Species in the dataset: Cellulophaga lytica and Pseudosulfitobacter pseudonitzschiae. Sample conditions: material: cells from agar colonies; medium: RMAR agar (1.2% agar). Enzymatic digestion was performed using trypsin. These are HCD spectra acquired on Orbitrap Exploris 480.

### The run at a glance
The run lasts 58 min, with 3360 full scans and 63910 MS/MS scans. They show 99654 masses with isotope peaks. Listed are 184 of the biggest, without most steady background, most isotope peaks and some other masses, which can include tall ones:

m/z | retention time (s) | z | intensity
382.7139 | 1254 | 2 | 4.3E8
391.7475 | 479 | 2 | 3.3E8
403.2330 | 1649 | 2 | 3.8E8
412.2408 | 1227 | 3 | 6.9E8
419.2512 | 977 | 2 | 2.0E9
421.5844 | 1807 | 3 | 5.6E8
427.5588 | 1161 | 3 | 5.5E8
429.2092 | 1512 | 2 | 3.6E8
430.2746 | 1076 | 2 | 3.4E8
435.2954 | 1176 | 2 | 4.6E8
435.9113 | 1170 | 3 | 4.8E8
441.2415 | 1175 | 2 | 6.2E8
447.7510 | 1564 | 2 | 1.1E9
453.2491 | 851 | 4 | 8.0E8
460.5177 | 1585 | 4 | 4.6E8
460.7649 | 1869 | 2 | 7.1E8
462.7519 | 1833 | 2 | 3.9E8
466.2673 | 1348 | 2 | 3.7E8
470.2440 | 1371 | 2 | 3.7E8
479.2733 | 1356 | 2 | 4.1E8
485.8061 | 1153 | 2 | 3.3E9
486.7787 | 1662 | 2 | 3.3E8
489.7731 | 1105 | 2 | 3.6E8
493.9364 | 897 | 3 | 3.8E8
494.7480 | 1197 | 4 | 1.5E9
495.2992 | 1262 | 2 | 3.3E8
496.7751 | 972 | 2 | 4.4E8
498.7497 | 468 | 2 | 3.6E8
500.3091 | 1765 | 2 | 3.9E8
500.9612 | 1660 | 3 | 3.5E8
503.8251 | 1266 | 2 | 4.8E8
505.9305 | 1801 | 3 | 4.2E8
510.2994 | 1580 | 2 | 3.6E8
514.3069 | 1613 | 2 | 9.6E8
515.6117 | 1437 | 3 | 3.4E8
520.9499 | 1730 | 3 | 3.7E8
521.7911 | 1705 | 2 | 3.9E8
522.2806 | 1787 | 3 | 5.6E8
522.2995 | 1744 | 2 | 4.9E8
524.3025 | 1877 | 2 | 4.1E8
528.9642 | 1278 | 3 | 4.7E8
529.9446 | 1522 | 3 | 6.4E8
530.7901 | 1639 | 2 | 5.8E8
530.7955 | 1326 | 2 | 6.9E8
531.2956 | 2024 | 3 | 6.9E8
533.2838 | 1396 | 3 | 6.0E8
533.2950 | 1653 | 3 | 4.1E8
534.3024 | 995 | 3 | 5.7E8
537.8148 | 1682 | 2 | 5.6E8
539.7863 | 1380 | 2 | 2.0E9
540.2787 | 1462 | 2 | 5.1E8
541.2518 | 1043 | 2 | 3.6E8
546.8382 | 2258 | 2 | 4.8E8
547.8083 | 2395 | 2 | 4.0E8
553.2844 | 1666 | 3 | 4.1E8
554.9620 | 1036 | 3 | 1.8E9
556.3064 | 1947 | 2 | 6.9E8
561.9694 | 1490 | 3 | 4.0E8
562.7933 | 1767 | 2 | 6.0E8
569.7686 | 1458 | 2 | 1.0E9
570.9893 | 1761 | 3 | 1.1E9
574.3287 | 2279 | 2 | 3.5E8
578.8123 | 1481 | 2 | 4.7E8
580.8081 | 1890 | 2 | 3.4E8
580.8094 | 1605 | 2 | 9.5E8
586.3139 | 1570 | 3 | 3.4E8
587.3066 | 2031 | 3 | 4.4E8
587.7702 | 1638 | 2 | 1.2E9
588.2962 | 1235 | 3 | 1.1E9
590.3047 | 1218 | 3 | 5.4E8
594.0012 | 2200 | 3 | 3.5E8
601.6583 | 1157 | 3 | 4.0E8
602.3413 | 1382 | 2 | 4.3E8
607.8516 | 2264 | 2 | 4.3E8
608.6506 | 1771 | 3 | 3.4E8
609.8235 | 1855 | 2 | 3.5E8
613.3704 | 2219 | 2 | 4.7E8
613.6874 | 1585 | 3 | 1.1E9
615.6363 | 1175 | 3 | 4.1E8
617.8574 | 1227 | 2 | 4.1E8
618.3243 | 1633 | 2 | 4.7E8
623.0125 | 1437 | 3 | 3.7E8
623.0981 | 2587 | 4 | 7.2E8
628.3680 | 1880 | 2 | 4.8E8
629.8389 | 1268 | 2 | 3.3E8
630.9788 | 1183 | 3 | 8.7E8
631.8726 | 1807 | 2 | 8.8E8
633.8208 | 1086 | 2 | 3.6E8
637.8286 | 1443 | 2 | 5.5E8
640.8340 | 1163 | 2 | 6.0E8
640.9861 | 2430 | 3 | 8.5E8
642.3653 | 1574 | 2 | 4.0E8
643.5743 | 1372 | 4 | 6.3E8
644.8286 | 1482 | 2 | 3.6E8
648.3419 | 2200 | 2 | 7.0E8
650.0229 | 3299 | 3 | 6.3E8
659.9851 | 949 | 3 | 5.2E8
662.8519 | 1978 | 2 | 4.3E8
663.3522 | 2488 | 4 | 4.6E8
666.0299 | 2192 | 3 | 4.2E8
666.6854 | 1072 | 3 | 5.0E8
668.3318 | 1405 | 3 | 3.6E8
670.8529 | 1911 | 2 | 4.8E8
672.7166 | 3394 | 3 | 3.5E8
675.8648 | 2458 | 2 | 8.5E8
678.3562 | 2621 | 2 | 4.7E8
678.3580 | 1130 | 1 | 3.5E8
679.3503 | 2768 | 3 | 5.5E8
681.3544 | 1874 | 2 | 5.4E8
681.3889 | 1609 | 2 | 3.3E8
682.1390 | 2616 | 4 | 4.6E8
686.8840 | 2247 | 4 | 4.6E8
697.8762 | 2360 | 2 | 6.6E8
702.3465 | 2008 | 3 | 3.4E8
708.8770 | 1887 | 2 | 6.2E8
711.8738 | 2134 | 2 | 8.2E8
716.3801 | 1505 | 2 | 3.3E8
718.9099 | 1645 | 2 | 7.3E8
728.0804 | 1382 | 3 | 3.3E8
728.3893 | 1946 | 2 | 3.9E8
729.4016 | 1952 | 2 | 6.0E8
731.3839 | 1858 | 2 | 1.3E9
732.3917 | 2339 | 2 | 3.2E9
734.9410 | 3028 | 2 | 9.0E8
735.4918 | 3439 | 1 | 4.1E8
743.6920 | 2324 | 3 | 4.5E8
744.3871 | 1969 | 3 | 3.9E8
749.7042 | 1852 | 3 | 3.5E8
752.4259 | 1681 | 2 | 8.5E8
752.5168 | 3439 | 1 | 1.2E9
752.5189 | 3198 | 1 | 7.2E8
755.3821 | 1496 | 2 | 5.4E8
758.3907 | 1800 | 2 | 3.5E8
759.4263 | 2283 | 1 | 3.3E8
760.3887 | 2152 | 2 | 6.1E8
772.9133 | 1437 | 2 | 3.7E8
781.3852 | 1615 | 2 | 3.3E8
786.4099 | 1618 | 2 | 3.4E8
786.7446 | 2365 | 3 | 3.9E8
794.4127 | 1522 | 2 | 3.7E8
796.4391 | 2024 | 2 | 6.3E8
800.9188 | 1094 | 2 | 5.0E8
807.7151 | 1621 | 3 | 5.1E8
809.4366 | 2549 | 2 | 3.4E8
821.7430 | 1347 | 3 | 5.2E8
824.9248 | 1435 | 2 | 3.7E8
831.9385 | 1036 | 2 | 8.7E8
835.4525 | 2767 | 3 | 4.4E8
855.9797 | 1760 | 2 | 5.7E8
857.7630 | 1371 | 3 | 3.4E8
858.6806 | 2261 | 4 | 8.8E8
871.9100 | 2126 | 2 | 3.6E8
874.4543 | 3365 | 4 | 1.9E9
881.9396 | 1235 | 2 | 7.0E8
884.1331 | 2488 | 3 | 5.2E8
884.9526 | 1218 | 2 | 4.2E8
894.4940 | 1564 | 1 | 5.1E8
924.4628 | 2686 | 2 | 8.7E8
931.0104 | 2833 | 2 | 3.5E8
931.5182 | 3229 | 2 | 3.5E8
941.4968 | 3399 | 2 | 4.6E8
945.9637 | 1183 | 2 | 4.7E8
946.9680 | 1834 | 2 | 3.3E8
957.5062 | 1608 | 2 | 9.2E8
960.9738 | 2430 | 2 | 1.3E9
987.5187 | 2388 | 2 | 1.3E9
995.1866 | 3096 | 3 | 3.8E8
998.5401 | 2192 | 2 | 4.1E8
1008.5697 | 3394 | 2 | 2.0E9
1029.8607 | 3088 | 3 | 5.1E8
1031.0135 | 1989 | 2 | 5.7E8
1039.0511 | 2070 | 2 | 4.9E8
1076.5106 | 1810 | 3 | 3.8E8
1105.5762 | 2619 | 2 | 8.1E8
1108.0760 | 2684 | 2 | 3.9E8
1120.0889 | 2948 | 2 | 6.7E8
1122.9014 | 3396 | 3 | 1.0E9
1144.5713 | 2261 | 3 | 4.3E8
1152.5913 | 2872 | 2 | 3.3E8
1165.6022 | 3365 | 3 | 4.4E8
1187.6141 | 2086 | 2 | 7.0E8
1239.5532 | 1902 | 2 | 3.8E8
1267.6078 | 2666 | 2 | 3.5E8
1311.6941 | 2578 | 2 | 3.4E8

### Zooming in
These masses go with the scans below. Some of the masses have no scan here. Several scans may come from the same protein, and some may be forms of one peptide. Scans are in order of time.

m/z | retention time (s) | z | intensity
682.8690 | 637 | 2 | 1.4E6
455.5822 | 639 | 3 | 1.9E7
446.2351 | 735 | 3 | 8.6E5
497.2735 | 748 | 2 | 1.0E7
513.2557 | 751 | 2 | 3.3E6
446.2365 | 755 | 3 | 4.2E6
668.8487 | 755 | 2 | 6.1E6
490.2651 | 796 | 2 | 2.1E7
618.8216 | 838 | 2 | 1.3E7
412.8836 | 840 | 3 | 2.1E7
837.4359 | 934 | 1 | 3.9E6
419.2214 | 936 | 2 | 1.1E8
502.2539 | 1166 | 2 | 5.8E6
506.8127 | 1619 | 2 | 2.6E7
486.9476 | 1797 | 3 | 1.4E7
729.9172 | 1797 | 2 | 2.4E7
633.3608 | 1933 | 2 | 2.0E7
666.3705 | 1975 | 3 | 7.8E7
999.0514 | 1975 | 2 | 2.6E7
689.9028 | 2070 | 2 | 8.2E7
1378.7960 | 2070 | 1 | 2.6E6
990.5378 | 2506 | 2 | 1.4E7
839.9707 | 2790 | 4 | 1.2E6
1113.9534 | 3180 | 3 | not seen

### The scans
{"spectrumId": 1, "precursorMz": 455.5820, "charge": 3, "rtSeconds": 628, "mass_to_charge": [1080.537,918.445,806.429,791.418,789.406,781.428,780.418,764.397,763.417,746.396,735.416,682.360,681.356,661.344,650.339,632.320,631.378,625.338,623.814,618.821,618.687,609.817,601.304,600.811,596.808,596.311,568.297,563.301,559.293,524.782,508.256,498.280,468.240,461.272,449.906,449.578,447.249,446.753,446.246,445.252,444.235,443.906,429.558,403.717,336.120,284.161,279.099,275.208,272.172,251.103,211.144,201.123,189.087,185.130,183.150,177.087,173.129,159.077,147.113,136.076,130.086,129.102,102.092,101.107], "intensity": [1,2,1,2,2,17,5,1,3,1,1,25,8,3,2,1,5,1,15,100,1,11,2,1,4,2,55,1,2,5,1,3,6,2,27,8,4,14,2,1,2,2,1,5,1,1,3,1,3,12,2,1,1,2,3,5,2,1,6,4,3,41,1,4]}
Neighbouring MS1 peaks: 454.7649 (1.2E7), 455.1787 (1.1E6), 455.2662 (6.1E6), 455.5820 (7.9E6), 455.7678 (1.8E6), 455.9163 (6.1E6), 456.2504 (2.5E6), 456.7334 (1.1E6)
Candidates, best first:
1) KTSLEQYSRPR | 99%
Source protein: DNA gyrase subunit A (gyrA, F0RHG5)
Labelled peaks: y2 +PR at 272.172, y6 at 806.429, y6++ at 403.717, y7++ +E at 468.240, y8++ +L at 524.782, y9++ +S at 568.297, y10++ +T at 618.821, y4-NH3 at 498.280, y5-NH3 at 661.344, y6-NH3 at 789.406, y7-NH3 at 918.445, y9-H2O++ at 559.293, y10-H2O++ at 609.817, a1 at 101.107, p-H2O+++ at 449.578, p-NH3+++ at 449.906, int SL-CO at 173.129, int TS at 189.087, int SL at 201.123, int YS at 251.103, immonium Y at 136.076

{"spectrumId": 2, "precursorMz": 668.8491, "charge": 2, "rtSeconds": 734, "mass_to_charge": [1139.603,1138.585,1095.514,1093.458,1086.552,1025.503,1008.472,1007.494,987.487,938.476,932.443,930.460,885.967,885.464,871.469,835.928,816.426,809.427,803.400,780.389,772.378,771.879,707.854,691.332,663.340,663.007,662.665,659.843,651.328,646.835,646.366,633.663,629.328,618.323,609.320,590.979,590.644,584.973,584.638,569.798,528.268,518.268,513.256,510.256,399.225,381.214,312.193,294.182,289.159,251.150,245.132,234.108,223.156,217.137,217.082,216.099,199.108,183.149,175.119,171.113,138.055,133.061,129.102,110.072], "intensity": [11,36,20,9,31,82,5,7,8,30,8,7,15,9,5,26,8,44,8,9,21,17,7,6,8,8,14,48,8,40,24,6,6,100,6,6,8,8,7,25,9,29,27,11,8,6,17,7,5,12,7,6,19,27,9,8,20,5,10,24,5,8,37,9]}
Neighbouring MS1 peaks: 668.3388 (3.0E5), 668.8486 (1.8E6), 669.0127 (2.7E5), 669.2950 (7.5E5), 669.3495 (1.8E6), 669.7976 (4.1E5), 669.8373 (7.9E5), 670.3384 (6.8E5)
Candidates, best first:
1) TPLSEYKTQNR | 99%
Source protein: DNA gyrase subunit A (gyrA, F0RHG5)
Labelled peaks: y1 +R at 175.119, y2 +N at 289.159, y4 +TQ at 518.268, y5 +K at 646.366, y6 +Y at 809.427, y7 +E at 938.476, y8 +S at 1025.503, y8++ at 513.256, y9 +L at 1138.585, y9++ at 569.798, y10++ +P at 618.323, b2 +TP at 199.108, b3 +L at 312.193, b4 +S at 399.225, b5 +E at 528.268, b6 +Y at 691.332, y8-H2O at 1007.494, y8-NH3 at 1008.472, y10-H2O++ at 609.320, b3-H2O at 294.182, b4-H2O at 381.214, b5-H2O at 510.256, a2 at 171.113, a6 at 663.340, p-H2O++ at 659.843, int SE at 217.082

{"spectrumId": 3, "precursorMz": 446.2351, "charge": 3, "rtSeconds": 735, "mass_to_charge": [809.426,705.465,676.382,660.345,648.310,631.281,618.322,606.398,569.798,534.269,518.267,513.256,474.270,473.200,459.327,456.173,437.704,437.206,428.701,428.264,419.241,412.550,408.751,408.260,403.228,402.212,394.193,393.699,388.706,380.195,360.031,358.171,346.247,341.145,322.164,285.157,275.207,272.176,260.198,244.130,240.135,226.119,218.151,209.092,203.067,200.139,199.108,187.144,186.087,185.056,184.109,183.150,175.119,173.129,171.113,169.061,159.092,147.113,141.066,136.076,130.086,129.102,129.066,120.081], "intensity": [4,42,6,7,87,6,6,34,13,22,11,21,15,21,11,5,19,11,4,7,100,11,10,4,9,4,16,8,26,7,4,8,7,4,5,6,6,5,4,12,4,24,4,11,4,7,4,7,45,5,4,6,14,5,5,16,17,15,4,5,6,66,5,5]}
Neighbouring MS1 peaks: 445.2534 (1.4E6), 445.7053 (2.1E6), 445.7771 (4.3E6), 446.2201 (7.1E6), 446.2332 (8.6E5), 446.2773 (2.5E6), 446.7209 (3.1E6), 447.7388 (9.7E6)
The same neutral mass as scan 2, at another charge and at about the same time. Recurring here: that scan's b2, y1, y4, y6, y8++, y9++ and y10++.
Candidates, best first:
1) TPLSEYKTQNR | 90%
Source protein: DNA gyrase subunit A (gyrA, F0RHG5)
Labelled peaks: y1 +R at 175.119, y4 +TQN at 518.267, y6 +YK at 809.426, y8++ +SE at 513.256, y9++ +L at 569.798, y10++ +P at 618.322, y10+++ at 412.550, b2 +TP at 199.108, a2 at 171.113, immonium Y at 136.076
Apparently also in the isolation window: DKNDPFR/2 at m/z 446.22, with b2 at 244.130, b3 at 358.171, y3 at 419.241, b4 at 473.200, y4 at 534.269, y5 at 648.310

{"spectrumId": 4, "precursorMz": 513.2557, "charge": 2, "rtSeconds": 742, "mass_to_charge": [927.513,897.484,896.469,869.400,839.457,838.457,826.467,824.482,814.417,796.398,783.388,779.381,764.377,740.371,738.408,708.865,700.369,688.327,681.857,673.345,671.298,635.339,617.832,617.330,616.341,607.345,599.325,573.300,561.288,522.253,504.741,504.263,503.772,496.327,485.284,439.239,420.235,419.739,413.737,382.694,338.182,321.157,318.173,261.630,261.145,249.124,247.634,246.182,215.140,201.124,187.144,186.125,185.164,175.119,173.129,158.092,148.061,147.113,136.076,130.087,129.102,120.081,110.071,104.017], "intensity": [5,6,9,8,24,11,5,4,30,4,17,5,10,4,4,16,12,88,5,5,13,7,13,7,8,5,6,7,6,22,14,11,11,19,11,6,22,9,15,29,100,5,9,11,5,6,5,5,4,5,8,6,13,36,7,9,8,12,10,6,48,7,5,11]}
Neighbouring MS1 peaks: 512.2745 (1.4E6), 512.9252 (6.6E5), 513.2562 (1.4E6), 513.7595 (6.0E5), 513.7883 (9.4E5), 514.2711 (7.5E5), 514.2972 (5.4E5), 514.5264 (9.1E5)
Candidates, best first:
1) RSSLEDYR | 99%
Source protein: DNA gyrase subunit A (gyrA, F0RHG5)
Labelled peaks: y1 +R at 175.119, y2 +Y at 338.182, y7 at 869.400, b5 at 573.300, b6 +D at 688.327, y1-NH3 at 158.092, y2-NH3 at 321.157, b6-NH3 at 671.298, p-NH3++ at 504.741, immonium Y at 136.076

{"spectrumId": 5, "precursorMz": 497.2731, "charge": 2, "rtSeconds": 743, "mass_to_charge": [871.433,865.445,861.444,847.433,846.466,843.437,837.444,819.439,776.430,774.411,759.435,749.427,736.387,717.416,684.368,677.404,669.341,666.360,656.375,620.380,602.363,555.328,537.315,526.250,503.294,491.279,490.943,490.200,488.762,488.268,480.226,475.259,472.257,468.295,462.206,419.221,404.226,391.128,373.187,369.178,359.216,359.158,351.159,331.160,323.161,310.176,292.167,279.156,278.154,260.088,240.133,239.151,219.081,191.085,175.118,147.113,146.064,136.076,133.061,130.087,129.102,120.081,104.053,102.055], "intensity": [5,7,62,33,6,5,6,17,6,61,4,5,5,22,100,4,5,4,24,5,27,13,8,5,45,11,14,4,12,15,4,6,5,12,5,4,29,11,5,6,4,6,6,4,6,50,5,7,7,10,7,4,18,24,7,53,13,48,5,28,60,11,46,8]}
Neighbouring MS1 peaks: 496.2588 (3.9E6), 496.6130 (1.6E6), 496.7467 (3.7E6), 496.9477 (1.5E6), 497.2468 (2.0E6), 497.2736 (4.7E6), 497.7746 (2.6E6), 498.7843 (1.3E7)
Candidates, best first:
1) RTPLSEYK | 99%
Source protein: DNA gyrase subunit A (gyrA, F0RHG5)
Labelled peaks: y1 +K at 147.113, y2 +Y at 310.176, y4 +SE at 526.250, y6 +PL at 736.387, y7 +T at 837.444, y7++ at 419.221, b4 at 468.295, b5 +S at 555.328, b6 +E at 684.368, b7 +Y at 847.433, y1-H2O at 129.102, y1-NH3 at 130.087, y2-H2O at 292.167, b5-H2O at 537.315, b6-H2O at 666.360, a6 at 656.375, a7 at 819.439, p-H2O++ at 488.268, p-NH3++ at 488.762, immonium E at 102.055, immonium Y at 136.076
Apparently also in the isolation window: MSGDVVSAAR/2 at m/z 496.74, with y1 at 175.118, b2 at 219.081, b4 at 391.128, y4 at 404.226, b5 at 490.200, y5 at 503.294, y6 at 602.363, y8 at 774.411, y9 at 861.444

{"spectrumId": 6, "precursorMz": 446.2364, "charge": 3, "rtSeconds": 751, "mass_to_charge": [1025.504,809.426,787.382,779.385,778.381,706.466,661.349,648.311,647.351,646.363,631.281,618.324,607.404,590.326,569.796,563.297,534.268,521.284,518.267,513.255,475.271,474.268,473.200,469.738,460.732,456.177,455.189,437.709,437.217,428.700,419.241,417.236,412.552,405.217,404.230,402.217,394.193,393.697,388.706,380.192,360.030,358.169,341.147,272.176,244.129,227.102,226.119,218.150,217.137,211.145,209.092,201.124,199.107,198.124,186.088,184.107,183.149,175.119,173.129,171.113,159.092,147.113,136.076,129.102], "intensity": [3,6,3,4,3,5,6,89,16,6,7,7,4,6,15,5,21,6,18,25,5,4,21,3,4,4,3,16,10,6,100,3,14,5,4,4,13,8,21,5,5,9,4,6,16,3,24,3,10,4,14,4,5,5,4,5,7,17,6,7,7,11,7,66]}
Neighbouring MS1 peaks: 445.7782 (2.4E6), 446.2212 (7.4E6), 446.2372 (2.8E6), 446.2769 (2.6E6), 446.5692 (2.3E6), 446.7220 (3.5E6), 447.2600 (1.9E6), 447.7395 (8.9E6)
The same neutral mass as scan 2, in a different charge state and at about the same time. Shared peaks include scan 2's y1, y4, y5, y6, y8, y8++, y9++ and y10++.
Candidates, best first:
1) TPLSEYKTQNR | 99%
Source protein: DNA gyrase subunit A (gyrA, F0RHG5)
Labelled peaks: y1 +R at 175.119, y4 +TQN at 518.267, y5 +K at 646.363, y6 +Y at 809.426, y6++ at 405.217, y7++ +E at 469.738, y8 +S at 1025.504, y8++ at 513.255, y9++ +L at 569.796, y10++ +P at 618.324, y10+++ at 412.552, b2 +TP at 199.107, a2 at 171.113, immonium Y at 136.076
Apparently also in the isolation window: DKNDPFR/2 at m/z 446.22, with b2 at 244.129, y3 at 419.241, b4 at 473.200, y4 at 534.268, y5 at 648.311

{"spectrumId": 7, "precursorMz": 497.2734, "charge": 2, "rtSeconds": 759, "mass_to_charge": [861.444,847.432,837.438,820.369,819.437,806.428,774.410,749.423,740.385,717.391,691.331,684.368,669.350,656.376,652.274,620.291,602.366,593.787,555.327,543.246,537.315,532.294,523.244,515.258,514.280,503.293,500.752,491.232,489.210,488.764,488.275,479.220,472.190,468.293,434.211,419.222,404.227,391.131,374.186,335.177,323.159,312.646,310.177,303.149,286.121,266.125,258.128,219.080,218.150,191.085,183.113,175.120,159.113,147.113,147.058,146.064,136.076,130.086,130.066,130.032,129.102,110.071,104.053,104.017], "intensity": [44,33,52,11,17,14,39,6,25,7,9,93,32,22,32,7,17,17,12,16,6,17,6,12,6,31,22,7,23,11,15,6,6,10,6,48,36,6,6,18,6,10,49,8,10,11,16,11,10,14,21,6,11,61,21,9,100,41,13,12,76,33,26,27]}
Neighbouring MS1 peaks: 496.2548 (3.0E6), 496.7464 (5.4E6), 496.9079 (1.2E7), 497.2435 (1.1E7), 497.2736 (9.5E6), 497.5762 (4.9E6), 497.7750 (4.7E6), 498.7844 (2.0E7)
Same precursor as scan 5 and at about the same time. Shared peaks include that scan's b4, b5, b6, b7, y1, y2, y7 and y7++.
Candidates, best first:
1) RTPLSEYK | 99%
Source protein: DNA gyrase subunit A (gyrA, F0RHG5)
Labelled peaks: y1 +K at 147.113, y2 +Y at 310.177, y7 at 837.438, y7++ at 419.222, b4 at 468.293, b5 +S at 555.327, b6 +E at 684.368, b7 +Y at 847.432, y1-H2O at 129.102, y1-NH3 at 130.086, b5-H2O at 537.315, a6 at 656.376, a7 at 819.437, p-NH3++ at 488.764, immonium Y at 136.076
Apparently also in the isolation window: MSGDVVSAAR/2 at m/z 496.75, with y1 at 175.120, b2 at 219.080, b4 at 391.131, y4 at 404.227, y5 at 503.293, y6 at 602.366, y7 at 717.391, y8 at 774.410, y9 at 861.444

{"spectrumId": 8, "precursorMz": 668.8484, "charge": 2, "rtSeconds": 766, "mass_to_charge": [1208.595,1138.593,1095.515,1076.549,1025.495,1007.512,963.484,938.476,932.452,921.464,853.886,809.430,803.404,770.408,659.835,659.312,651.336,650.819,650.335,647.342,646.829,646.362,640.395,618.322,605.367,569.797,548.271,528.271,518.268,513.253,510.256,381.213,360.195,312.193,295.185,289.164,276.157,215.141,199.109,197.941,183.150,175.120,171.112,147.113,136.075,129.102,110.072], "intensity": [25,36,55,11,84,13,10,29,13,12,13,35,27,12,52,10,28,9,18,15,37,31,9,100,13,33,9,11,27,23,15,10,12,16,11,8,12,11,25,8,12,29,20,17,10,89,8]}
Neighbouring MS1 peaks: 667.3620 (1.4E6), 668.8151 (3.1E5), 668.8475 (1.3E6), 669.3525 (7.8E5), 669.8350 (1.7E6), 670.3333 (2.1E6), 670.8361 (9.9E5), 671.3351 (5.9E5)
Same neutral mass as scan 3, at another charge. Shared peaks include that scan's b2, y1, y4, y6, y8++, y9++ and y10++.
Candidates, best first:
1) TPLSEYKTQNR | 99%
Source protein: DNA gyrase subunit A (gyrA, F0RHG5)
Labelled peaks: y1 +R at 175.120, y2 +N at 289.164, y4 +TQ at 518.268, y5 +K at 646.362, y6 +Y at 809.430, y7 +E at 938.476, y8 +S at 1025.495, y8++ at 513.253, y9 +L at 1138.593, y9++ at 569.797, y10++ +P at 618.322, b2 +TP at 199.109, b3 +L at 312.193, b5 +SE at 528.271, b4-H2O at 381.213, b5-H2O at 510.256, a2 at 171.112, p-H2O++ at 659.835, immonium Y at 136.075

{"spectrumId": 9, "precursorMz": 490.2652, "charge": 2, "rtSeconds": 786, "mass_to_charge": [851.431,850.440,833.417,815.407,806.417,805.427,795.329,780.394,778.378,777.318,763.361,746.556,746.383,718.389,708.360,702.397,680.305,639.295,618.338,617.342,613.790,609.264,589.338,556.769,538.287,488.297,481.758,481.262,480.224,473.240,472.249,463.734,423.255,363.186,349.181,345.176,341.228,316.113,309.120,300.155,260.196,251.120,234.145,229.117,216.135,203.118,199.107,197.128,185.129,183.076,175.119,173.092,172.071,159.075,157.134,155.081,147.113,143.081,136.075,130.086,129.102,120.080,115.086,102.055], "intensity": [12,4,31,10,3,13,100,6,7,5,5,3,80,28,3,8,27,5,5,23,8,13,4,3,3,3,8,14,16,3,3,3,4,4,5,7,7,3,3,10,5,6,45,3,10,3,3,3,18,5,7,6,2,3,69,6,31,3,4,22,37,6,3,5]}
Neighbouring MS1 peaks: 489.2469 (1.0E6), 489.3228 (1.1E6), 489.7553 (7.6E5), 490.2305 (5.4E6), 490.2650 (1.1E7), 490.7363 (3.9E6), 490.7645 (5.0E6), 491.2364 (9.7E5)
Candidates, best first:
1) AIRFEESK | 99%
Source protein: DNA gyrase subunit A (gyrA, F0RHG5)
Labelled peaks: y1 +K at 147.113, y2 +S at 234.145, y3 +E at 363.186, y5 +FE at 639.295, b2 +AI at 185.129, b3 +R at 341.228, b4 +F at 488.297, b5 +E at 617.342, b6 +E at 746.383, b7 +S at 833.417, y1-H2O at 129.102, y1-NH3 at 130.086, y2-H2O at 216.135, y3-H2O at 345.176, y6-NH3 at 778.378, b7-H2O at 815.407, a2 at 157.134, a6 at 718.389, p-H2O++ at 481.262, p-NH3++ at 481.758, immonium E at 102.055, immonium F at 120.080
Apparently also in the isolation window: AIDAEMSSR/2 at m/z 490.23, with y1 at 175.119, b3 at 300.155, y3 at 349.181, y4 at 480.224, y5 at 609.264, y6 at 680.305, y7 at 795.329

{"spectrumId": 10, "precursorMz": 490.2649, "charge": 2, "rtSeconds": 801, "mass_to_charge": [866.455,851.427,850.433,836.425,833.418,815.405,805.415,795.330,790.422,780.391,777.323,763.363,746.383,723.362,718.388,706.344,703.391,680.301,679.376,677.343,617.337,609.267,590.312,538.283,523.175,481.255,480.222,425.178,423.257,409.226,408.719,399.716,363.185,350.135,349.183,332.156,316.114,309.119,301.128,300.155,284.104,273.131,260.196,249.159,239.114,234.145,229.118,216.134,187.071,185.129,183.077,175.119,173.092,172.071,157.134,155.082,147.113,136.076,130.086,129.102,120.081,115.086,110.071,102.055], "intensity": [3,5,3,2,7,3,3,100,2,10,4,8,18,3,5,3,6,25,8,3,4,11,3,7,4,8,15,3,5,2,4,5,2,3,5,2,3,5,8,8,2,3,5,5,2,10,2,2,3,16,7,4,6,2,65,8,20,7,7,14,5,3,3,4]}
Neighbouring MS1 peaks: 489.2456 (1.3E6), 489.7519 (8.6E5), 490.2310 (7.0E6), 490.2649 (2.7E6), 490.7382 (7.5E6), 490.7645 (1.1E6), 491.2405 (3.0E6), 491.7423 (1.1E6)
Same precursor as scan 9 and at about the same time. Shared peaks include scan 9's b2, b5, b6, b7, y1, y2 and y3.
Candidates, best first:
1) AIRFEESK | 95%
Source protein: DNA gyrase subunit A (gyrA, F0RHG5)
Labelled peaks: y1 +K at 147.113, y2 +S at 234.145, y3 +E at 363.185, b2 +AI at 185.129, b5 +RFE at 617.337, b6 +E at 746.383, b7 +S at 833.418, y1-H2O at 129.102, y1-NH3 at 130.086, y2-H2O at 216.134, b7-H2O at 815.405, a2 at 157.134, a6 at 718.388, a7 at 805.415, p-H2O++ at 481.255, immonium E at 102.055, immonium F at 120.081
Apparently also in the isolation window: AIDAEMSSR/2 at m/z 490.23, with y1 at 175.119, b3 at 300.155, y3 at 349.183, y4 at 480.222, y5 at 609.267, y6 at 680.301, y7 at 795.330

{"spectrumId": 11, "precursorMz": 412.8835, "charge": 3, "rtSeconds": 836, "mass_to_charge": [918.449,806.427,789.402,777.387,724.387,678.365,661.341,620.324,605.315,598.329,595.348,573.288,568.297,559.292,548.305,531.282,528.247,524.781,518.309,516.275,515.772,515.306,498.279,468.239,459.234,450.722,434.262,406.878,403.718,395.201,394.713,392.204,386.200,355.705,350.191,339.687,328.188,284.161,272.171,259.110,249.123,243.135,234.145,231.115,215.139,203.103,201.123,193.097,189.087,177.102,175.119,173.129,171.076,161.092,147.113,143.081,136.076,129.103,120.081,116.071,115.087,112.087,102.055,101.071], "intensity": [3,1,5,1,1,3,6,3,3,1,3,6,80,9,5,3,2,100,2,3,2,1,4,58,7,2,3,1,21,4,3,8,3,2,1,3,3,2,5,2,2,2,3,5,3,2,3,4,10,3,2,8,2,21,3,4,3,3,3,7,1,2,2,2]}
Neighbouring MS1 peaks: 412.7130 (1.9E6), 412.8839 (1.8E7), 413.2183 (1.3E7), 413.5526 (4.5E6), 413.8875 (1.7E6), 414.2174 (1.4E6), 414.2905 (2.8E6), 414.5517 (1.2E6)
Relative to scan 1, the neutral mass is about 128.10 Da lighter. Recurring here: that scan's y2, y6, y6++, y7++, y8++ and y9++.
Candidates, best first:
1) TSLEQYSRPR | 99%
Source protein: DNA gyrase subunit A (gyrA, F0RHG5)
Labelled peaks: y1 +R at 175.119, y2 +P at 272.171, y4 +SR at 515.306, y5 +Y at 678.365, y5++ at 339.687, y6 +Q at 806.427, y6++ at 403.718, y7++ +E at 468.239, y8++ +L at 524.781, y8+++ at 350.191, y9++ +S at 568.297, b2 +TS at 189.087, y4-NH3 at 498.279, y5-NH3 at 661.341, y6-NH3 at 789.402, y6-H2O++ at 394.713, y6-NH3++ at 395.201, y7-NH3 at 918.449, y7-H2O++ at 459.234, y8-H2O++ at 515.772, y9-H2O++ at 559.292, b2-H2O at 171.076, b3-H2O at 284.161, a2 at 161.092, p-H2O+++ at 406.878, int SL-CO at 173.129, int SL at 201.123, int LE-CO at 215.139, int LE at 243.135, immonium Q at 101.071, immonium E at 102.055, immonium R-NH3 at 112.087, immonium Y at 136.076

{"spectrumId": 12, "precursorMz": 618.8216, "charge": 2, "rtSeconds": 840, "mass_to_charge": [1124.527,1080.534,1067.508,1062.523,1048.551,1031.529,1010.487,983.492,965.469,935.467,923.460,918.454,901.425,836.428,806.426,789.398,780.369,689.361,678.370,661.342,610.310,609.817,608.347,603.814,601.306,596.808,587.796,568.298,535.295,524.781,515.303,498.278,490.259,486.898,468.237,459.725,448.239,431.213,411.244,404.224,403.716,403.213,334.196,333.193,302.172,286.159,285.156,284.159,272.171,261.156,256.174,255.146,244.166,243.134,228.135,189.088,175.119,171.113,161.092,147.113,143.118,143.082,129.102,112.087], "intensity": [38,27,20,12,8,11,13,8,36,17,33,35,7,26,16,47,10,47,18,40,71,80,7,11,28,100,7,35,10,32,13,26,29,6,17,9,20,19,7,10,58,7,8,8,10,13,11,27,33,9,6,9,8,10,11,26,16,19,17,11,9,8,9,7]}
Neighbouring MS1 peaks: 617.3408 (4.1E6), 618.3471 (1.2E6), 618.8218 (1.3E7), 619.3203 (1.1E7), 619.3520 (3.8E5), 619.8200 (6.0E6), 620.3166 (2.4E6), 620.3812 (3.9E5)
Same neutral mass as scan 11, at another charge and at about the same time. The peaks in common include that scan's y2, y4, y5, y6, y6++, y7++, y8++ and y9++.
Candidates, best first:
1) TSLEQYSRPR | 99%
Source protein: DNA gyrase subunit A (gyrA, F0RHG5)
Labelled peaks: y1 +R at 175.119, y2 +P at 272.171, y4 +SR at 515.303, y5 +Y at 678.370, y6 +Q at 806.426, y6++ at 403.716, y7 +E at 935.467, y7++ at 468.237, y8 +L at 1048.551, y8++ at 524.781, y9++ +S at 568.298, b2 +TS at 189.088, b3 +L at 302.172, b4 +E at 431.213, b8 at 965.469, b9 +P at 1062.523, y2-NH3 at 255.146, y3-NH3 at 411.244, y4-NH3 at 498.278, y5-NH3 at 661.342, y6-NH3 at 789.398, y7-NH3 at 918.454, y7-NH3++ at 459.725, y8-NH3 at 1031.529, b3-H2O at 284.159, a2 at 161.092, p-H2O++ at 609.817, p-NH3++ at 610.310, int LE at 243.134, immonium R-NH3 at 112.087
Apparently also in the isolation window: LGGSSFAQTQNK/2 at m/z 619.31, with y1 at 147.113, b2 at 171.113, b3 at 228.135, y2 at 261.156, y4 at 490.259, y6 at 689.361, y7 at 836.428, y8 at 923.460, y9 at 1010.487, y10 at 1067.508, y11 at 1124.527

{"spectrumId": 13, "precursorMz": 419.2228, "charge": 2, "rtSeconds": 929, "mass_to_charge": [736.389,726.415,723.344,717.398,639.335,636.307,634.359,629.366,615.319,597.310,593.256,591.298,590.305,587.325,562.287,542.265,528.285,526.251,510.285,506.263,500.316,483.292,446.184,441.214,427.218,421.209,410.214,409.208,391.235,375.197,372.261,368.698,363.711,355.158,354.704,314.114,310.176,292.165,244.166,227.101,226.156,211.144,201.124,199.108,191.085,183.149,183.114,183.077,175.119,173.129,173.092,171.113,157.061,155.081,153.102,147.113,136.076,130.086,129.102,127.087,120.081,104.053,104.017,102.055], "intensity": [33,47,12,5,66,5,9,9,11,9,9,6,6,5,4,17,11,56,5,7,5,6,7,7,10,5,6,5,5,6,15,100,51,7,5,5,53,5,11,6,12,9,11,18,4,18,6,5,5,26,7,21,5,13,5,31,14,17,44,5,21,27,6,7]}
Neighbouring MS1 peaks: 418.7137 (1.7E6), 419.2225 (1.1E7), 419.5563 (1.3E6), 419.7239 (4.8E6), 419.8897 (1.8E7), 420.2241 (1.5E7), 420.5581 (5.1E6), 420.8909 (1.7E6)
Relative to scan 5, this peptide measures about 156.10 Da lighter. Recurring here: that scan's y1, y2, y4 and y6.
Candidates, best first:
1) TPLSEYK | 99%
Source protein: DNA gyrase subunit A (gyrA, F0RHG5)
Labelled peaks: y1 +K at 147.113, y2 +Y at 310.176, y4 +SE at 526.251, y5 +L at 639.335, y6 +P at 736.389, y6++ at 368.698, b2 +TP at 199.108, y1-H2O at 129.102, y1-NH3 at 130.086, y2-H2O at 292.165, y3-H2O at 421.209, a2 at 171.113, p-H2O++ at 410.214, int LS-CO at 173.129, int LS-H2O at 183.114, int PL-CO at 183.149, int LS at 201.124, int PL at 211.144, int PLSE at 427.218, immonium E at 102.055, immonium Y at 136.076
Apparently also in the isolation window: EAMSLPEQPKK/3 at m/z 419.89, with y3 at 372.261, y4 at 500.316, y5 at 629.366, y6 at 726.415

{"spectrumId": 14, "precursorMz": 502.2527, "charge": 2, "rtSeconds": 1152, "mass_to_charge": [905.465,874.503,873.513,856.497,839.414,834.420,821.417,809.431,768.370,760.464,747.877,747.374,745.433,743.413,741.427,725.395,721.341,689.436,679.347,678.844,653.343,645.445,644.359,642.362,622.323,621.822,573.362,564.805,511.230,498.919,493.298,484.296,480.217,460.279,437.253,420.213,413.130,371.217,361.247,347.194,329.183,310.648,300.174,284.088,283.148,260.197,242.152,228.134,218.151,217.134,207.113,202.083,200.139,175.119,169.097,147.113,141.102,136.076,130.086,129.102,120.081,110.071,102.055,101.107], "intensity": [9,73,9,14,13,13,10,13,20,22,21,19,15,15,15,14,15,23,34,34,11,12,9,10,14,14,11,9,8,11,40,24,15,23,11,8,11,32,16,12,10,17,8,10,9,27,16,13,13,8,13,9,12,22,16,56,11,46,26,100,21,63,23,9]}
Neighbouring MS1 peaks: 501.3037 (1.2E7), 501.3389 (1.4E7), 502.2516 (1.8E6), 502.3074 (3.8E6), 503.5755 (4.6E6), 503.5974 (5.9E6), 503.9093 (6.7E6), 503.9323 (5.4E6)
Candidates, best first:
1) EGDELLEAK | 99%
Source protein: DNA gyrase subunit A (gyrA, F0RHG5)
Labelled peaks: y1 +K at 147.113, y2 +A at 218.151, y3 +E at 347.194, y4 +L at 460.279, y5 +L at 573.362, y1-H2O at 129.102, y1-NH3 at 130.086, y2-H2O at 200.139, y3-H2O at 329.183, b3-H2O at 284.088, b4-H2O at 413.130, a1 at 102.055, immonium K at 101.107

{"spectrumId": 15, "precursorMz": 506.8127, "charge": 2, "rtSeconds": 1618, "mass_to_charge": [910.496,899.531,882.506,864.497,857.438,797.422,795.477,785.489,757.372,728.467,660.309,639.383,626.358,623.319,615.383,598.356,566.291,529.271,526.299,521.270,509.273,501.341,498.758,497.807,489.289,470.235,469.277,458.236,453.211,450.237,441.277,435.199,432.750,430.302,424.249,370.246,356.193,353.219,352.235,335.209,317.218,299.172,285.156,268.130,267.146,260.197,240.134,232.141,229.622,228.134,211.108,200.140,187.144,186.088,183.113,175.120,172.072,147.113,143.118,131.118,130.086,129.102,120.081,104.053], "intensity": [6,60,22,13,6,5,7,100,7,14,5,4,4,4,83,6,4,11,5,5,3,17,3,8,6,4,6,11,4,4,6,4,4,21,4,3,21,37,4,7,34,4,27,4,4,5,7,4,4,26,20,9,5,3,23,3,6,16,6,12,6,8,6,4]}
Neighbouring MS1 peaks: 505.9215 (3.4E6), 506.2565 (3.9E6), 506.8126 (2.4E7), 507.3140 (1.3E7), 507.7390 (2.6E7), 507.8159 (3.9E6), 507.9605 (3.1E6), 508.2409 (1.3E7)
Candidates, best first:
1) LNGINAIGIK | 99%
Source protein: DNA gyrase subunit A (gyrA, F0RHG5)
Labelled peaks: y1 +K at 147.113, y2 +I at 260.197, y3 +G at 317.218, y4 +I at 430.302, y5 +A at 501.341, y6 +N at 615.383, y7 +I at 728.467, y8 +G at 785.489, y9 +N at 899.531, b2 +LN at 228.134, b3 +G at 285.156, y1-H2O at 129.102, y1-NH3 at 130.086, y6-NH3 at 598.356, y9-NH3 at 882.506, b2-NH3 at 211.108, b3-H2O at 267.146, b3-NH3 at 268.130, b6-NH3 at 566.291, a2 at 200.140, p-H2O++ at 497.807, int NG at 172.072, int NA at 186.088, int INA at 299.172, int GINA at 356.193

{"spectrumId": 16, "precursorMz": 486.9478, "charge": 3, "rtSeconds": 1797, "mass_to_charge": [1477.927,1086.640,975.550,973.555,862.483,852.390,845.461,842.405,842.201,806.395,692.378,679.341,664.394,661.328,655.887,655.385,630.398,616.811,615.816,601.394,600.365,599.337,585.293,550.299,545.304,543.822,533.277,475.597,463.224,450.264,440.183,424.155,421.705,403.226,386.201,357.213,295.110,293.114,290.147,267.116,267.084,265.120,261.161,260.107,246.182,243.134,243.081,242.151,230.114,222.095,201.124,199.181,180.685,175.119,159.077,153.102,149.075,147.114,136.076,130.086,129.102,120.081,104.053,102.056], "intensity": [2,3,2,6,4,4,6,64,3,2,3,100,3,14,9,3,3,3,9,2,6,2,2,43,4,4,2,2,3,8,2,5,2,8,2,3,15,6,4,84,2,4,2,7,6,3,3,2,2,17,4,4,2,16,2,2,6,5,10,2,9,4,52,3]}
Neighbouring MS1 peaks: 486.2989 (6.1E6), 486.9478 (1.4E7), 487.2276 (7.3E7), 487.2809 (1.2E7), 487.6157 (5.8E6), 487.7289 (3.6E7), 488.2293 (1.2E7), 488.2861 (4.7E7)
Candidates, best first:
1) MQIIKDELLEVK | 99%
Source protein: DNA gyrase subunit A (gyrA, F0RHG5)
Labelled peaks: y1 +K at 147.114, y2 +V at 246.182, y5 +LLE at 601.394, y7 +DE at 845.461, y8 +K at 973.555, y9 +I at 1086.640, y9++ at 543.822, y10++ +I at 600.365, y11++ +Q at 664.394, b2 +MQ at 260.107, y1-H2O at 129.102, y1-NH3 at 130.086, y3-H2O at 357.213, y11-H2O++ at 655.385, y11-NH3++ at 655.887, b2-NH3 at 243.081, immonium E at 102.056, immonium M at 104.053
Apparently also in the isolation window: MYEFLDR/2 at m/z 487.23, with y1 at 175.119, y2 at 290.147, b2 at 295.110, y3 at 403.226, b3 at 424.155, y4 at 550.299, y5 at 679.341, y6 at 842.405

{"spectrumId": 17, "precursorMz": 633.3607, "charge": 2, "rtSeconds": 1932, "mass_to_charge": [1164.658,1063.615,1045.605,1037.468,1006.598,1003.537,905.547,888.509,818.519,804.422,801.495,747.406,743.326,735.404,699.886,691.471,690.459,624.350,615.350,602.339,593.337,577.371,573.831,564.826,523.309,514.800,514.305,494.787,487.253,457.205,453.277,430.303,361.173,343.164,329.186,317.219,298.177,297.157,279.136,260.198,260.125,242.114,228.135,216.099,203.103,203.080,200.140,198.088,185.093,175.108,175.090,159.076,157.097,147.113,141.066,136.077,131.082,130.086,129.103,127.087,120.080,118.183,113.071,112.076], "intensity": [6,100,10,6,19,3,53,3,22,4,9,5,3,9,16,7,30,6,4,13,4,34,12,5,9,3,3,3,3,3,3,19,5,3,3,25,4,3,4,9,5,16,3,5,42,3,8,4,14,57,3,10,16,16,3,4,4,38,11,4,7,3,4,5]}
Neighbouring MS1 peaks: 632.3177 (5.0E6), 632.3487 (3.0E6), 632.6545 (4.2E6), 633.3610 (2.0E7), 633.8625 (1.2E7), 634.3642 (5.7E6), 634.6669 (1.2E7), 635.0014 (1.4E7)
Candidates, best first:
1) TTGTSQIFLGLK | 99%
Source protein: DNA gyrase subunit A (gyrA, F0RHG5)
Labelled peaks: y1 +K at 147.113, y2 +L at 260.198, y3 +G at 317.219, y4 +L at 430.303, y5 +F at 577.371, y6 +I at 690.459, y7 +Q at 818.519, y8 +S at 905.547, y8++ at 453.277, y9 +T at 1006.598, y10 +G at 1063.615, y11 +T at 1164.658, b2 +TT at 203.103, b3 +G at 260.125, b4 +T at 361.173, y1-H2O at 129.103, y1-NH3 at 130.086, y7-NH3 at 801.495, y10-H2O at 1045.605, y10-H2O++ at 523.309, y11-H2O++ at 573.831, b2-H2O at 185.093, b3-H2O at 242.114, b4-H2O at 343.164, a2 at 175.108, p-H2O++ at 624.350, int TG-CO at 131.082, int TG-H2O at 141.066, int TG at 159.076, int SQ-H2O at 198.088, int SQ at 216.099, immonium F at 120.080

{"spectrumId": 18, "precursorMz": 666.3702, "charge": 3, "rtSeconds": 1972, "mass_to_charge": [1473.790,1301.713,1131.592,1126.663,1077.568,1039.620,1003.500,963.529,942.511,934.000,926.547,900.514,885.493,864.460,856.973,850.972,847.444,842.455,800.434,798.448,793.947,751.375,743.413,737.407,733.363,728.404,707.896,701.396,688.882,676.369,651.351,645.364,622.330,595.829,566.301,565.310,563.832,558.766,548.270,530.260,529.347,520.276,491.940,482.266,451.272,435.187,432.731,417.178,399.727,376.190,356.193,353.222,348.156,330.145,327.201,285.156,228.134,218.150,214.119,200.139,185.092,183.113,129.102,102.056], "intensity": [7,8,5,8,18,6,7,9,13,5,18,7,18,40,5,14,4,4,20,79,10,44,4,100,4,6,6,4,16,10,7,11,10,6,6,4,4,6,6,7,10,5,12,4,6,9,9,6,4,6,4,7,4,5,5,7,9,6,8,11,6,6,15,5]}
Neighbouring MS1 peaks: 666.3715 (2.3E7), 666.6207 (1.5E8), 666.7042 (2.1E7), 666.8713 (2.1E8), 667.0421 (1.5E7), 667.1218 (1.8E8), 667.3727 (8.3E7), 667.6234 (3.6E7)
Compared with scan 15, this peptide measures about 984.48 Da heavier. Shared peaks include scan 15's b2 and b3. Moved by the same mass: that scan's y1 to 1131.592 (y10 here), y3 to 1301.713 (y12 here).
Candidates, best first:
1) LNGINAIGIKEGDELLEAK | 99%
Source protein: DNA gyrase subunit A (gyrA, F0RHG5)
Labelled peaks: y2 +AK at 218.150, y9 at 1003.500, y10 +K at 1131.592, y10++ at 566.301, y12 +GI at 1301.713, y12++ at 651.351, y13++ +I at 707.896, y14++ +A at 743.413, y15++ +N at 800.434, y16++ +I at 856.973, y17++ +G at 885.493, y18++ +N at 942.511, b2 +LN at 228.134, b3 +G at 285.156, y1-H2O at 129.102, y18-NH3++ at 934.000, b6-H2O at 565.310, a2 at 200.139, immonium E at 102.056
Apparently also in the isolation window: HITVNGELVNIPSYSLKPGDVVGVR/4 at m/z 666.62, with y5 at 529.347, b6 at 622.330, y7 at 701.396, b7 at 751.375, y8 at 798.448, b8 at 864.460, y9 at 926.547, b9 at 963.529, b10 at 1077.568, y11 at 1126.663

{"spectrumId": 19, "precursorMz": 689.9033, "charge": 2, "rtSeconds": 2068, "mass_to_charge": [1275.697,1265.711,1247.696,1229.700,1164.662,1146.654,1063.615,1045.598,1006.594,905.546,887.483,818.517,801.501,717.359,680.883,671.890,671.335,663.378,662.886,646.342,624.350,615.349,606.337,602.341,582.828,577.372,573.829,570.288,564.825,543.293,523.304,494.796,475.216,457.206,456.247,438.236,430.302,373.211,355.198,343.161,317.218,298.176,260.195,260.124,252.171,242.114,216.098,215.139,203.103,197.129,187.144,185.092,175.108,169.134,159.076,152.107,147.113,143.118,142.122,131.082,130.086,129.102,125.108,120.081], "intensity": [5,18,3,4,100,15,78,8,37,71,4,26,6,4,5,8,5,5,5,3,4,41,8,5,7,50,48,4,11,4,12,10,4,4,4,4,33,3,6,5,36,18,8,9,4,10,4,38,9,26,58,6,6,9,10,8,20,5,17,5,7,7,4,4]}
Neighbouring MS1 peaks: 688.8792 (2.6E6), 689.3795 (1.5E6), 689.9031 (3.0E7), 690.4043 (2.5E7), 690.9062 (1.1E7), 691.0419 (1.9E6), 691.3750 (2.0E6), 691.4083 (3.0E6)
Relative to scan 17, this peptide measures about 113.09 Da heavier. Shared peaks include that scan's y3, y4, y5, y7, y8, y9, y10 and y11. Shifted by that mass: that scan's b3 to 373.211 (b4 here).
Candidates, best first:
1) LTTGTSQIFLGLK | 99%
Source protein: DNA gyrase subunit A (gyrA, F0RHG5)
Labelled peaks: y1 +K at 147.113, y2 +L at 260.195, y3 +G at 317.218, y4 +L at 430.302, y5 +F at 577.372, y7 +QI at 818.517, y8 +S at 905.546, y9 +T at 1006.594, y10 +G at 1063.615, y11 +T at 1164.662, y12 +T at 1265.711, b2 +LT at 215.139, b4 +TG at 373.211, y1-H2O at 129.102, y1-NH3 at 130.086, y9-H2O++ at 494.796, y10-H2O at 1045.598, y10-H2O++ at 523.304, y11-H2O at 1146.654, y11-H2O++ at 573.829, y12-H2O at 1247.696, y12-H2O++ at 624.350, b2-H2O at 197.129, b3-H2O at 298.176, b4-H2O at 355.198, b5-H2O at 456.247, b7-H2O at 671.335, a2 at 187.144, int TG-CO at 131.082, int TG at 159.076, int TT-CO at 175.108, int TT-H2O at 185.092, int TT at 203.103, int SQ at 216.098, int TTG-H2O at 242.114, int TTG at 260.124, immonium F at 120.081

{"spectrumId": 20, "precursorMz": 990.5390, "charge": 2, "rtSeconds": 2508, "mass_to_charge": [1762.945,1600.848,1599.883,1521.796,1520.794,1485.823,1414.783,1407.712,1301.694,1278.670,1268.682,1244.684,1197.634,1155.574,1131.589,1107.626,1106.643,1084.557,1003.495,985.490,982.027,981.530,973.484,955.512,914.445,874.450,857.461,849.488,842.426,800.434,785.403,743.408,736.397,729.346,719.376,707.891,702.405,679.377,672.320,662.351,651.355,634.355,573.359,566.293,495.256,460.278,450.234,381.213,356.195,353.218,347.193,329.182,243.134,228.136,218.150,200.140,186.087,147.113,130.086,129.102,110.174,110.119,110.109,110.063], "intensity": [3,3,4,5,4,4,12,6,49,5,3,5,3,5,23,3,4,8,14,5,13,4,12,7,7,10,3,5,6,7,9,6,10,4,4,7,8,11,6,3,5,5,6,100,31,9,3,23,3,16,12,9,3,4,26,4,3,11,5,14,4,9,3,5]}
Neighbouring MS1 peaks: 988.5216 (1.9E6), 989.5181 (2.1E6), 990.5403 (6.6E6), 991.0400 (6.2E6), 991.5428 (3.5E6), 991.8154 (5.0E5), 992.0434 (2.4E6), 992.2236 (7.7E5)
Candidates, best first:
1) LN[Ammonia-loss]GINAIGIKEGDELLEAK | 40%
2) none of these | 60%
Source protein: DNA gyrase subunit A (gyrA, F0RHG5), if the peptide is right
Labelled peaks: y1 +K at 147.113, y2 +A at 218.150, y3 +E at 347.193, y4 +L at 460.278, y5 +L at 573.359, y6 +E at 702.405, y8 +GD at 874.450, y9 +E at 1003.495, y10 +K at 1131.589, y11 +I at 1244.684, y12 +G at 1301.694, y12++ at 651.355, y13 +I at 1414.783, y13++ at 707.891, y14 +A at 1485.823, y14++ at 743.408, y15++ +N at 800.434, b4 at 381.213, b5 +N at 495.256, b6 +A at 566.293, b7 +I at 679.377, b8 +G at 736.397, b9 +I at 849.488, b13 at 1278.670, b14 +E at 1407.712, b15 +L at 1520.794, y1-H2O at 129.102, y1-NH3 at 130.086, y2-H2O at 200.140, y3-H2O at 329.182, y9-H2O at 985.490, b7-NH3 at 662.351, b8-NH3 at 719.376, a4 at 353.218, p-H2O++ at 981.530, p-NH3++ at 982.027, int NA at 186.087, int IN at 228.136, int EL at 243.134, int GINA at 356.195, b15 iso1 at 1521.796

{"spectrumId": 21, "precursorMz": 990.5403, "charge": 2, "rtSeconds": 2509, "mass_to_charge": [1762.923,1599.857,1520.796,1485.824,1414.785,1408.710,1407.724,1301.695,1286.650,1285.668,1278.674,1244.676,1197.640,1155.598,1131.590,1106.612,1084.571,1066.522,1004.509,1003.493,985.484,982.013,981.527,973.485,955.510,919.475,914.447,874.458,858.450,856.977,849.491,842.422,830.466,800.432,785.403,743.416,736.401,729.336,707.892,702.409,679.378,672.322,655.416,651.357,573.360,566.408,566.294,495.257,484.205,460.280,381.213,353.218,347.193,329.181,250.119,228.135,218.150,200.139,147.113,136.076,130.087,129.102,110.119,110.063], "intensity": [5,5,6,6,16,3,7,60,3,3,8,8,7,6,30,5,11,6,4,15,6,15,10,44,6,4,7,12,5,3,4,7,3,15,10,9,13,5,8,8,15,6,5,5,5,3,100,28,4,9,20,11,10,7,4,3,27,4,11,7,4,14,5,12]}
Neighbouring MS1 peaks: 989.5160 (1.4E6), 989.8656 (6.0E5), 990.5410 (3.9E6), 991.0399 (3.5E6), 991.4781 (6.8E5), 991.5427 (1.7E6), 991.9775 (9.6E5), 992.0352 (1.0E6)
Relative to scan 18, this peptide measures about 17.02 Da lighter. Recurring here: that scan's y9, y10, y12, y12++, y13++, y14++, y15++ and y16++.
Candidates, best first:
1) LN[Ammonia-loss]GINAIGIKEGDELLEAK | 60%
2) none of these | 40%
Source protein: DNA gyrase subunit A (gyrA, F0RHG5), if the peptide is right
Labelled peaks: y1 +K at 147.113, y2 +A at 218.150, y3 +E at 347.193, y4 +L at 460.280, y5 +L at 573.360, y6 +E at 702.409, y8 +GD at 874.458, y9 +E at 1003.493, y10 +K at 1131.590, y11 +I at 1244.676, y12 +G at 1301.695, y12++ at 651.357, y13 +I at 1414.785, y13++ at 707.892, y14 +A at 1485.824, y14++ at 743.416, y15 +N at 1599.857, y15++ at 800.432, y16++ +I at 856.977, b4 at 381.213, b5 +N at 495.257, b6 +A at 566.294, b7 +I at 679.378, b8 +G at 736.401, b9 +I at 849.491, b11 +KE at 1106.612, b13 +GD at 1278.674, b14 +E at 1407.724, b15 +L at 1520.796, b17 +LE at 1762.923, y1-H2O at 129.102, y1-NH3 at 130.087, y2-H2O at 200.139, y3-H2O at 329.181, y9-H2O at 985.484, b3-H2O at 250.119, a4 at 353.218, p-H2O++ at 981.527, p-NH3++ at 982.013, int IN at 228.135

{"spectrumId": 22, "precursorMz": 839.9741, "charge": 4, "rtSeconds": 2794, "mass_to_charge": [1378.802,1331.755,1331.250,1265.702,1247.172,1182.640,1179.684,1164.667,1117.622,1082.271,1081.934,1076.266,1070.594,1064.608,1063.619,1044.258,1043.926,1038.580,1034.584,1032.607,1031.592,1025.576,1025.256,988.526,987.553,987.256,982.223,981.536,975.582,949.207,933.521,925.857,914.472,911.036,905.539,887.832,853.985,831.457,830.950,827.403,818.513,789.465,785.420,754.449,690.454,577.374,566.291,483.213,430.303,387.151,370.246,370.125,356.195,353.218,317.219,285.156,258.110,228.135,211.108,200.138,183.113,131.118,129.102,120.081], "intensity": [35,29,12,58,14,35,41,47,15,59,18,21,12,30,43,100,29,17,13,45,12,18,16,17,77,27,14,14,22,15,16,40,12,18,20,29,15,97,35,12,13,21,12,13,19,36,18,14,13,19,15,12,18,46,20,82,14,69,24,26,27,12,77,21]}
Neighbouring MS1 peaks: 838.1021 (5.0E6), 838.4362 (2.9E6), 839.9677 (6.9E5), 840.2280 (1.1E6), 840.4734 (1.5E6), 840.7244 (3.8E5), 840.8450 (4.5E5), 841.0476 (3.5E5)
Relative to scan 18, the neutral mass is about 1359.78 Da heavier. Recurring here: that scan's b2 and b3. Shifted by that mass, divided by the ion's charge: scan 18's y12++ to 1331.250 (y25++ here).
Candidates, best first:
1) LNGINAIGIKEGDELLEAKLTTGTSQIFLGLK | 99%
Source protein: DNA gyrase subunit A (gyrA, F0RHG5)
Labelled peaks: y3 +GLK at 317.219, y4 +L at 430.303, y5 +F at 577.374, y6 +I at 690.454, y7 +Q at 818.513, y8 +S at 905.539, y10 +GT at 1063.619, y11 +T at 1164.667, y12 +T at 1265.702, y13 +L at 1378.802, y15++ +AK at 789.465, y16++ +E at 853.985, y19++ +ELL at 1031.592, y21++ +GD at 1117.622, y25++ at 1331.250, y25+++ at 887.832, y27+++ +AI at 949.207, y30+++ +GIN at 1043.926, y31+++ +N at 1081.934, b2 +LN at 228.135, b3 +G at 285.156, y1-H2O at 129.102, b2-NH3 at 211.108, b6-NH3 at 566.291, b19-NH3++ at 981.536, a2 at 200.138, int GINA at 356.195, immonium F at 120.081, y30+++ iso1 at 1044.258, y31+++ iso1 at 1082.271, y25++ iso1 at 1331.755

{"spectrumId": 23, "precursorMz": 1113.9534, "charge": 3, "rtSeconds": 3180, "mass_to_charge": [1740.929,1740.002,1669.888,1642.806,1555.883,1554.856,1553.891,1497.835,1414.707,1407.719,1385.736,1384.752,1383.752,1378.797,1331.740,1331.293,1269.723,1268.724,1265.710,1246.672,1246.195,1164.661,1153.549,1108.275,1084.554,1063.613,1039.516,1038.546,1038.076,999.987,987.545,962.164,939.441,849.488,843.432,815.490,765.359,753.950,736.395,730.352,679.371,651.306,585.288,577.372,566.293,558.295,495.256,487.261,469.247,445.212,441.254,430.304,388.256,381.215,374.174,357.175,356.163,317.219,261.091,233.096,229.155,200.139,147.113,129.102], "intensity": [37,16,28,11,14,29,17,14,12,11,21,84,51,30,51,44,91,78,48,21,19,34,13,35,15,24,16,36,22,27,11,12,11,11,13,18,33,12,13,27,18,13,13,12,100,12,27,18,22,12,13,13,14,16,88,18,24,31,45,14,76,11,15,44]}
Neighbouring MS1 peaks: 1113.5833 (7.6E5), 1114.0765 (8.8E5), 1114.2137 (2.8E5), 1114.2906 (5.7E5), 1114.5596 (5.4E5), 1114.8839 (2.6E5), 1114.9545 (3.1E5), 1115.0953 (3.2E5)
Against scan 22, the neutral mass is about 17.03 Da lighter. Shared peaks include that scan's y3, y4, y5, y10, y11, y12 and y13.
Candidates, best first:
1) LN[Ammonia-loss]GINAIGIKEGDELLEAKLTTGTSQIFLGLK | 65%
2) LNGIN[Ammonia-loss]AIGIKEGDELLEAKLTTGTSQIFLGLK | 5%
3) none of these | 30%
The peaks do not settle the modification site.
Source protein: DNA gyrase subunit A (gyrA, F0RHG5), if the peptide is right
Labelled peaks (top candidate): y1 +K at 147.113, y3 +GL at 317.219, y4 +L at 430.304, y5 +F at 577.372, y10 at 1063.613, y11 +T at 1164.661, y12 +T at 1265.710, y13 +L at 1378.797, y14++ +K at 753.950, y23++ at 1246.195, b4 at 381.215, b5 +N at 495.256, b6 +A at 566.293, b7 +I at 679.371, b8 +G at 736.395, b9 +I at 849.488, b14 at 1407.719, b20++ at 1038.076, y1-H2O at 129.102, p-NH3+++ at 1108.275

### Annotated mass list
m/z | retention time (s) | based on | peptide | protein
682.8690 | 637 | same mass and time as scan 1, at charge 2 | KTSLEQYSRPR | gyrA
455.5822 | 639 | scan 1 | KTSLEQYSRPR | gyrA
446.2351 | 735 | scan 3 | TPLSEYKTQNR | gyrA
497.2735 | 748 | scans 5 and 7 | RTPLSEYK | gyrA
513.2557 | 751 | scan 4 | RSSLEDYR | gyrA
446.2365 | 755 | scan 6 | TPLSEYKTQNR | gyrA
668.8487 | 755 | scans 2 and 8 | TPLSEYKTQNR | gyrA
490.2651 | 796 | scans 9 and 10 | AIRFEESK | gyrA
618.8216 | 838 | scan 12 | TSLEQYSRPR | gyrA
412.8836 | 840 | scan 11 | TSLEQYSRPR | gyrA
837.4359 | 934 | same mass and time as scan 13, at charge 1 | TPLSEYK | gyrA
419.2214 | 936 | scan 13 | TPLSEYK | gyrA
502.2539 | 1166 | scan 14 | EGDELLEAK | gyrA
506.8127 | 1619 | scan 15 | LNGINAIGIK | gyrA
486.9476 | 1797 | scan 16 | MQIIKDELLEVK | gyrA
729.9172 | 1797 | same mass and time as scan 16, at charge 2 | MQIIKDELLEVK | gyrA
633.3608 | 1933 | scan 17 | TTGTSQIFLGLK | gyrA
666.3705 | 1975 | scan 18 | LNGINAIGIKEGDELLEAK | gyrA
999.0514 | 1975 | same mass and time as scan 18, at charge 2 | LNGINAIGIKEGDELLEAK | gyrA
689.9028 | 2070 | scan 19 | LTTGTSQIFLGLK | gyrA
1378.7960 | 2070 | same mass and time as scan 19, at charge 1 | LTTGTSQIFLGLK | gyrA
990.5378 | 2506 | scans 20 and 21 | LN[Ammonia-loss]GINAIGIKEGDELLEAK (uncertain) | gyrA, if the peptide is right
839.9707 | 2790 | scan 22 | LNGINAIGIKEGDELLEAKLTTGTSQIFLGLK | gyrA
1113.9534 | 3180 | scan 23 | LN[Ammonia-loss]GINAIGIKEGDELLEAKLTTGTSQIFLGLK (uncertain) | gyrA, if the peptide is right

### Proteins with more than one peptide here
- Scans 1, 2, 3, 4, 5, 6, 7, 8, 9, 10, 11, 12, 13, 14, 15, 16, 17, 18, 19 and 22: 14 peptides of DNA gyrase subunit A (gyrA, F0RHG5). These scans cover residues 462-473, 514-525, 625-667, 671-678 and 725-732 of its 851 residues. Scans 20, 21 and 23 may belong here too.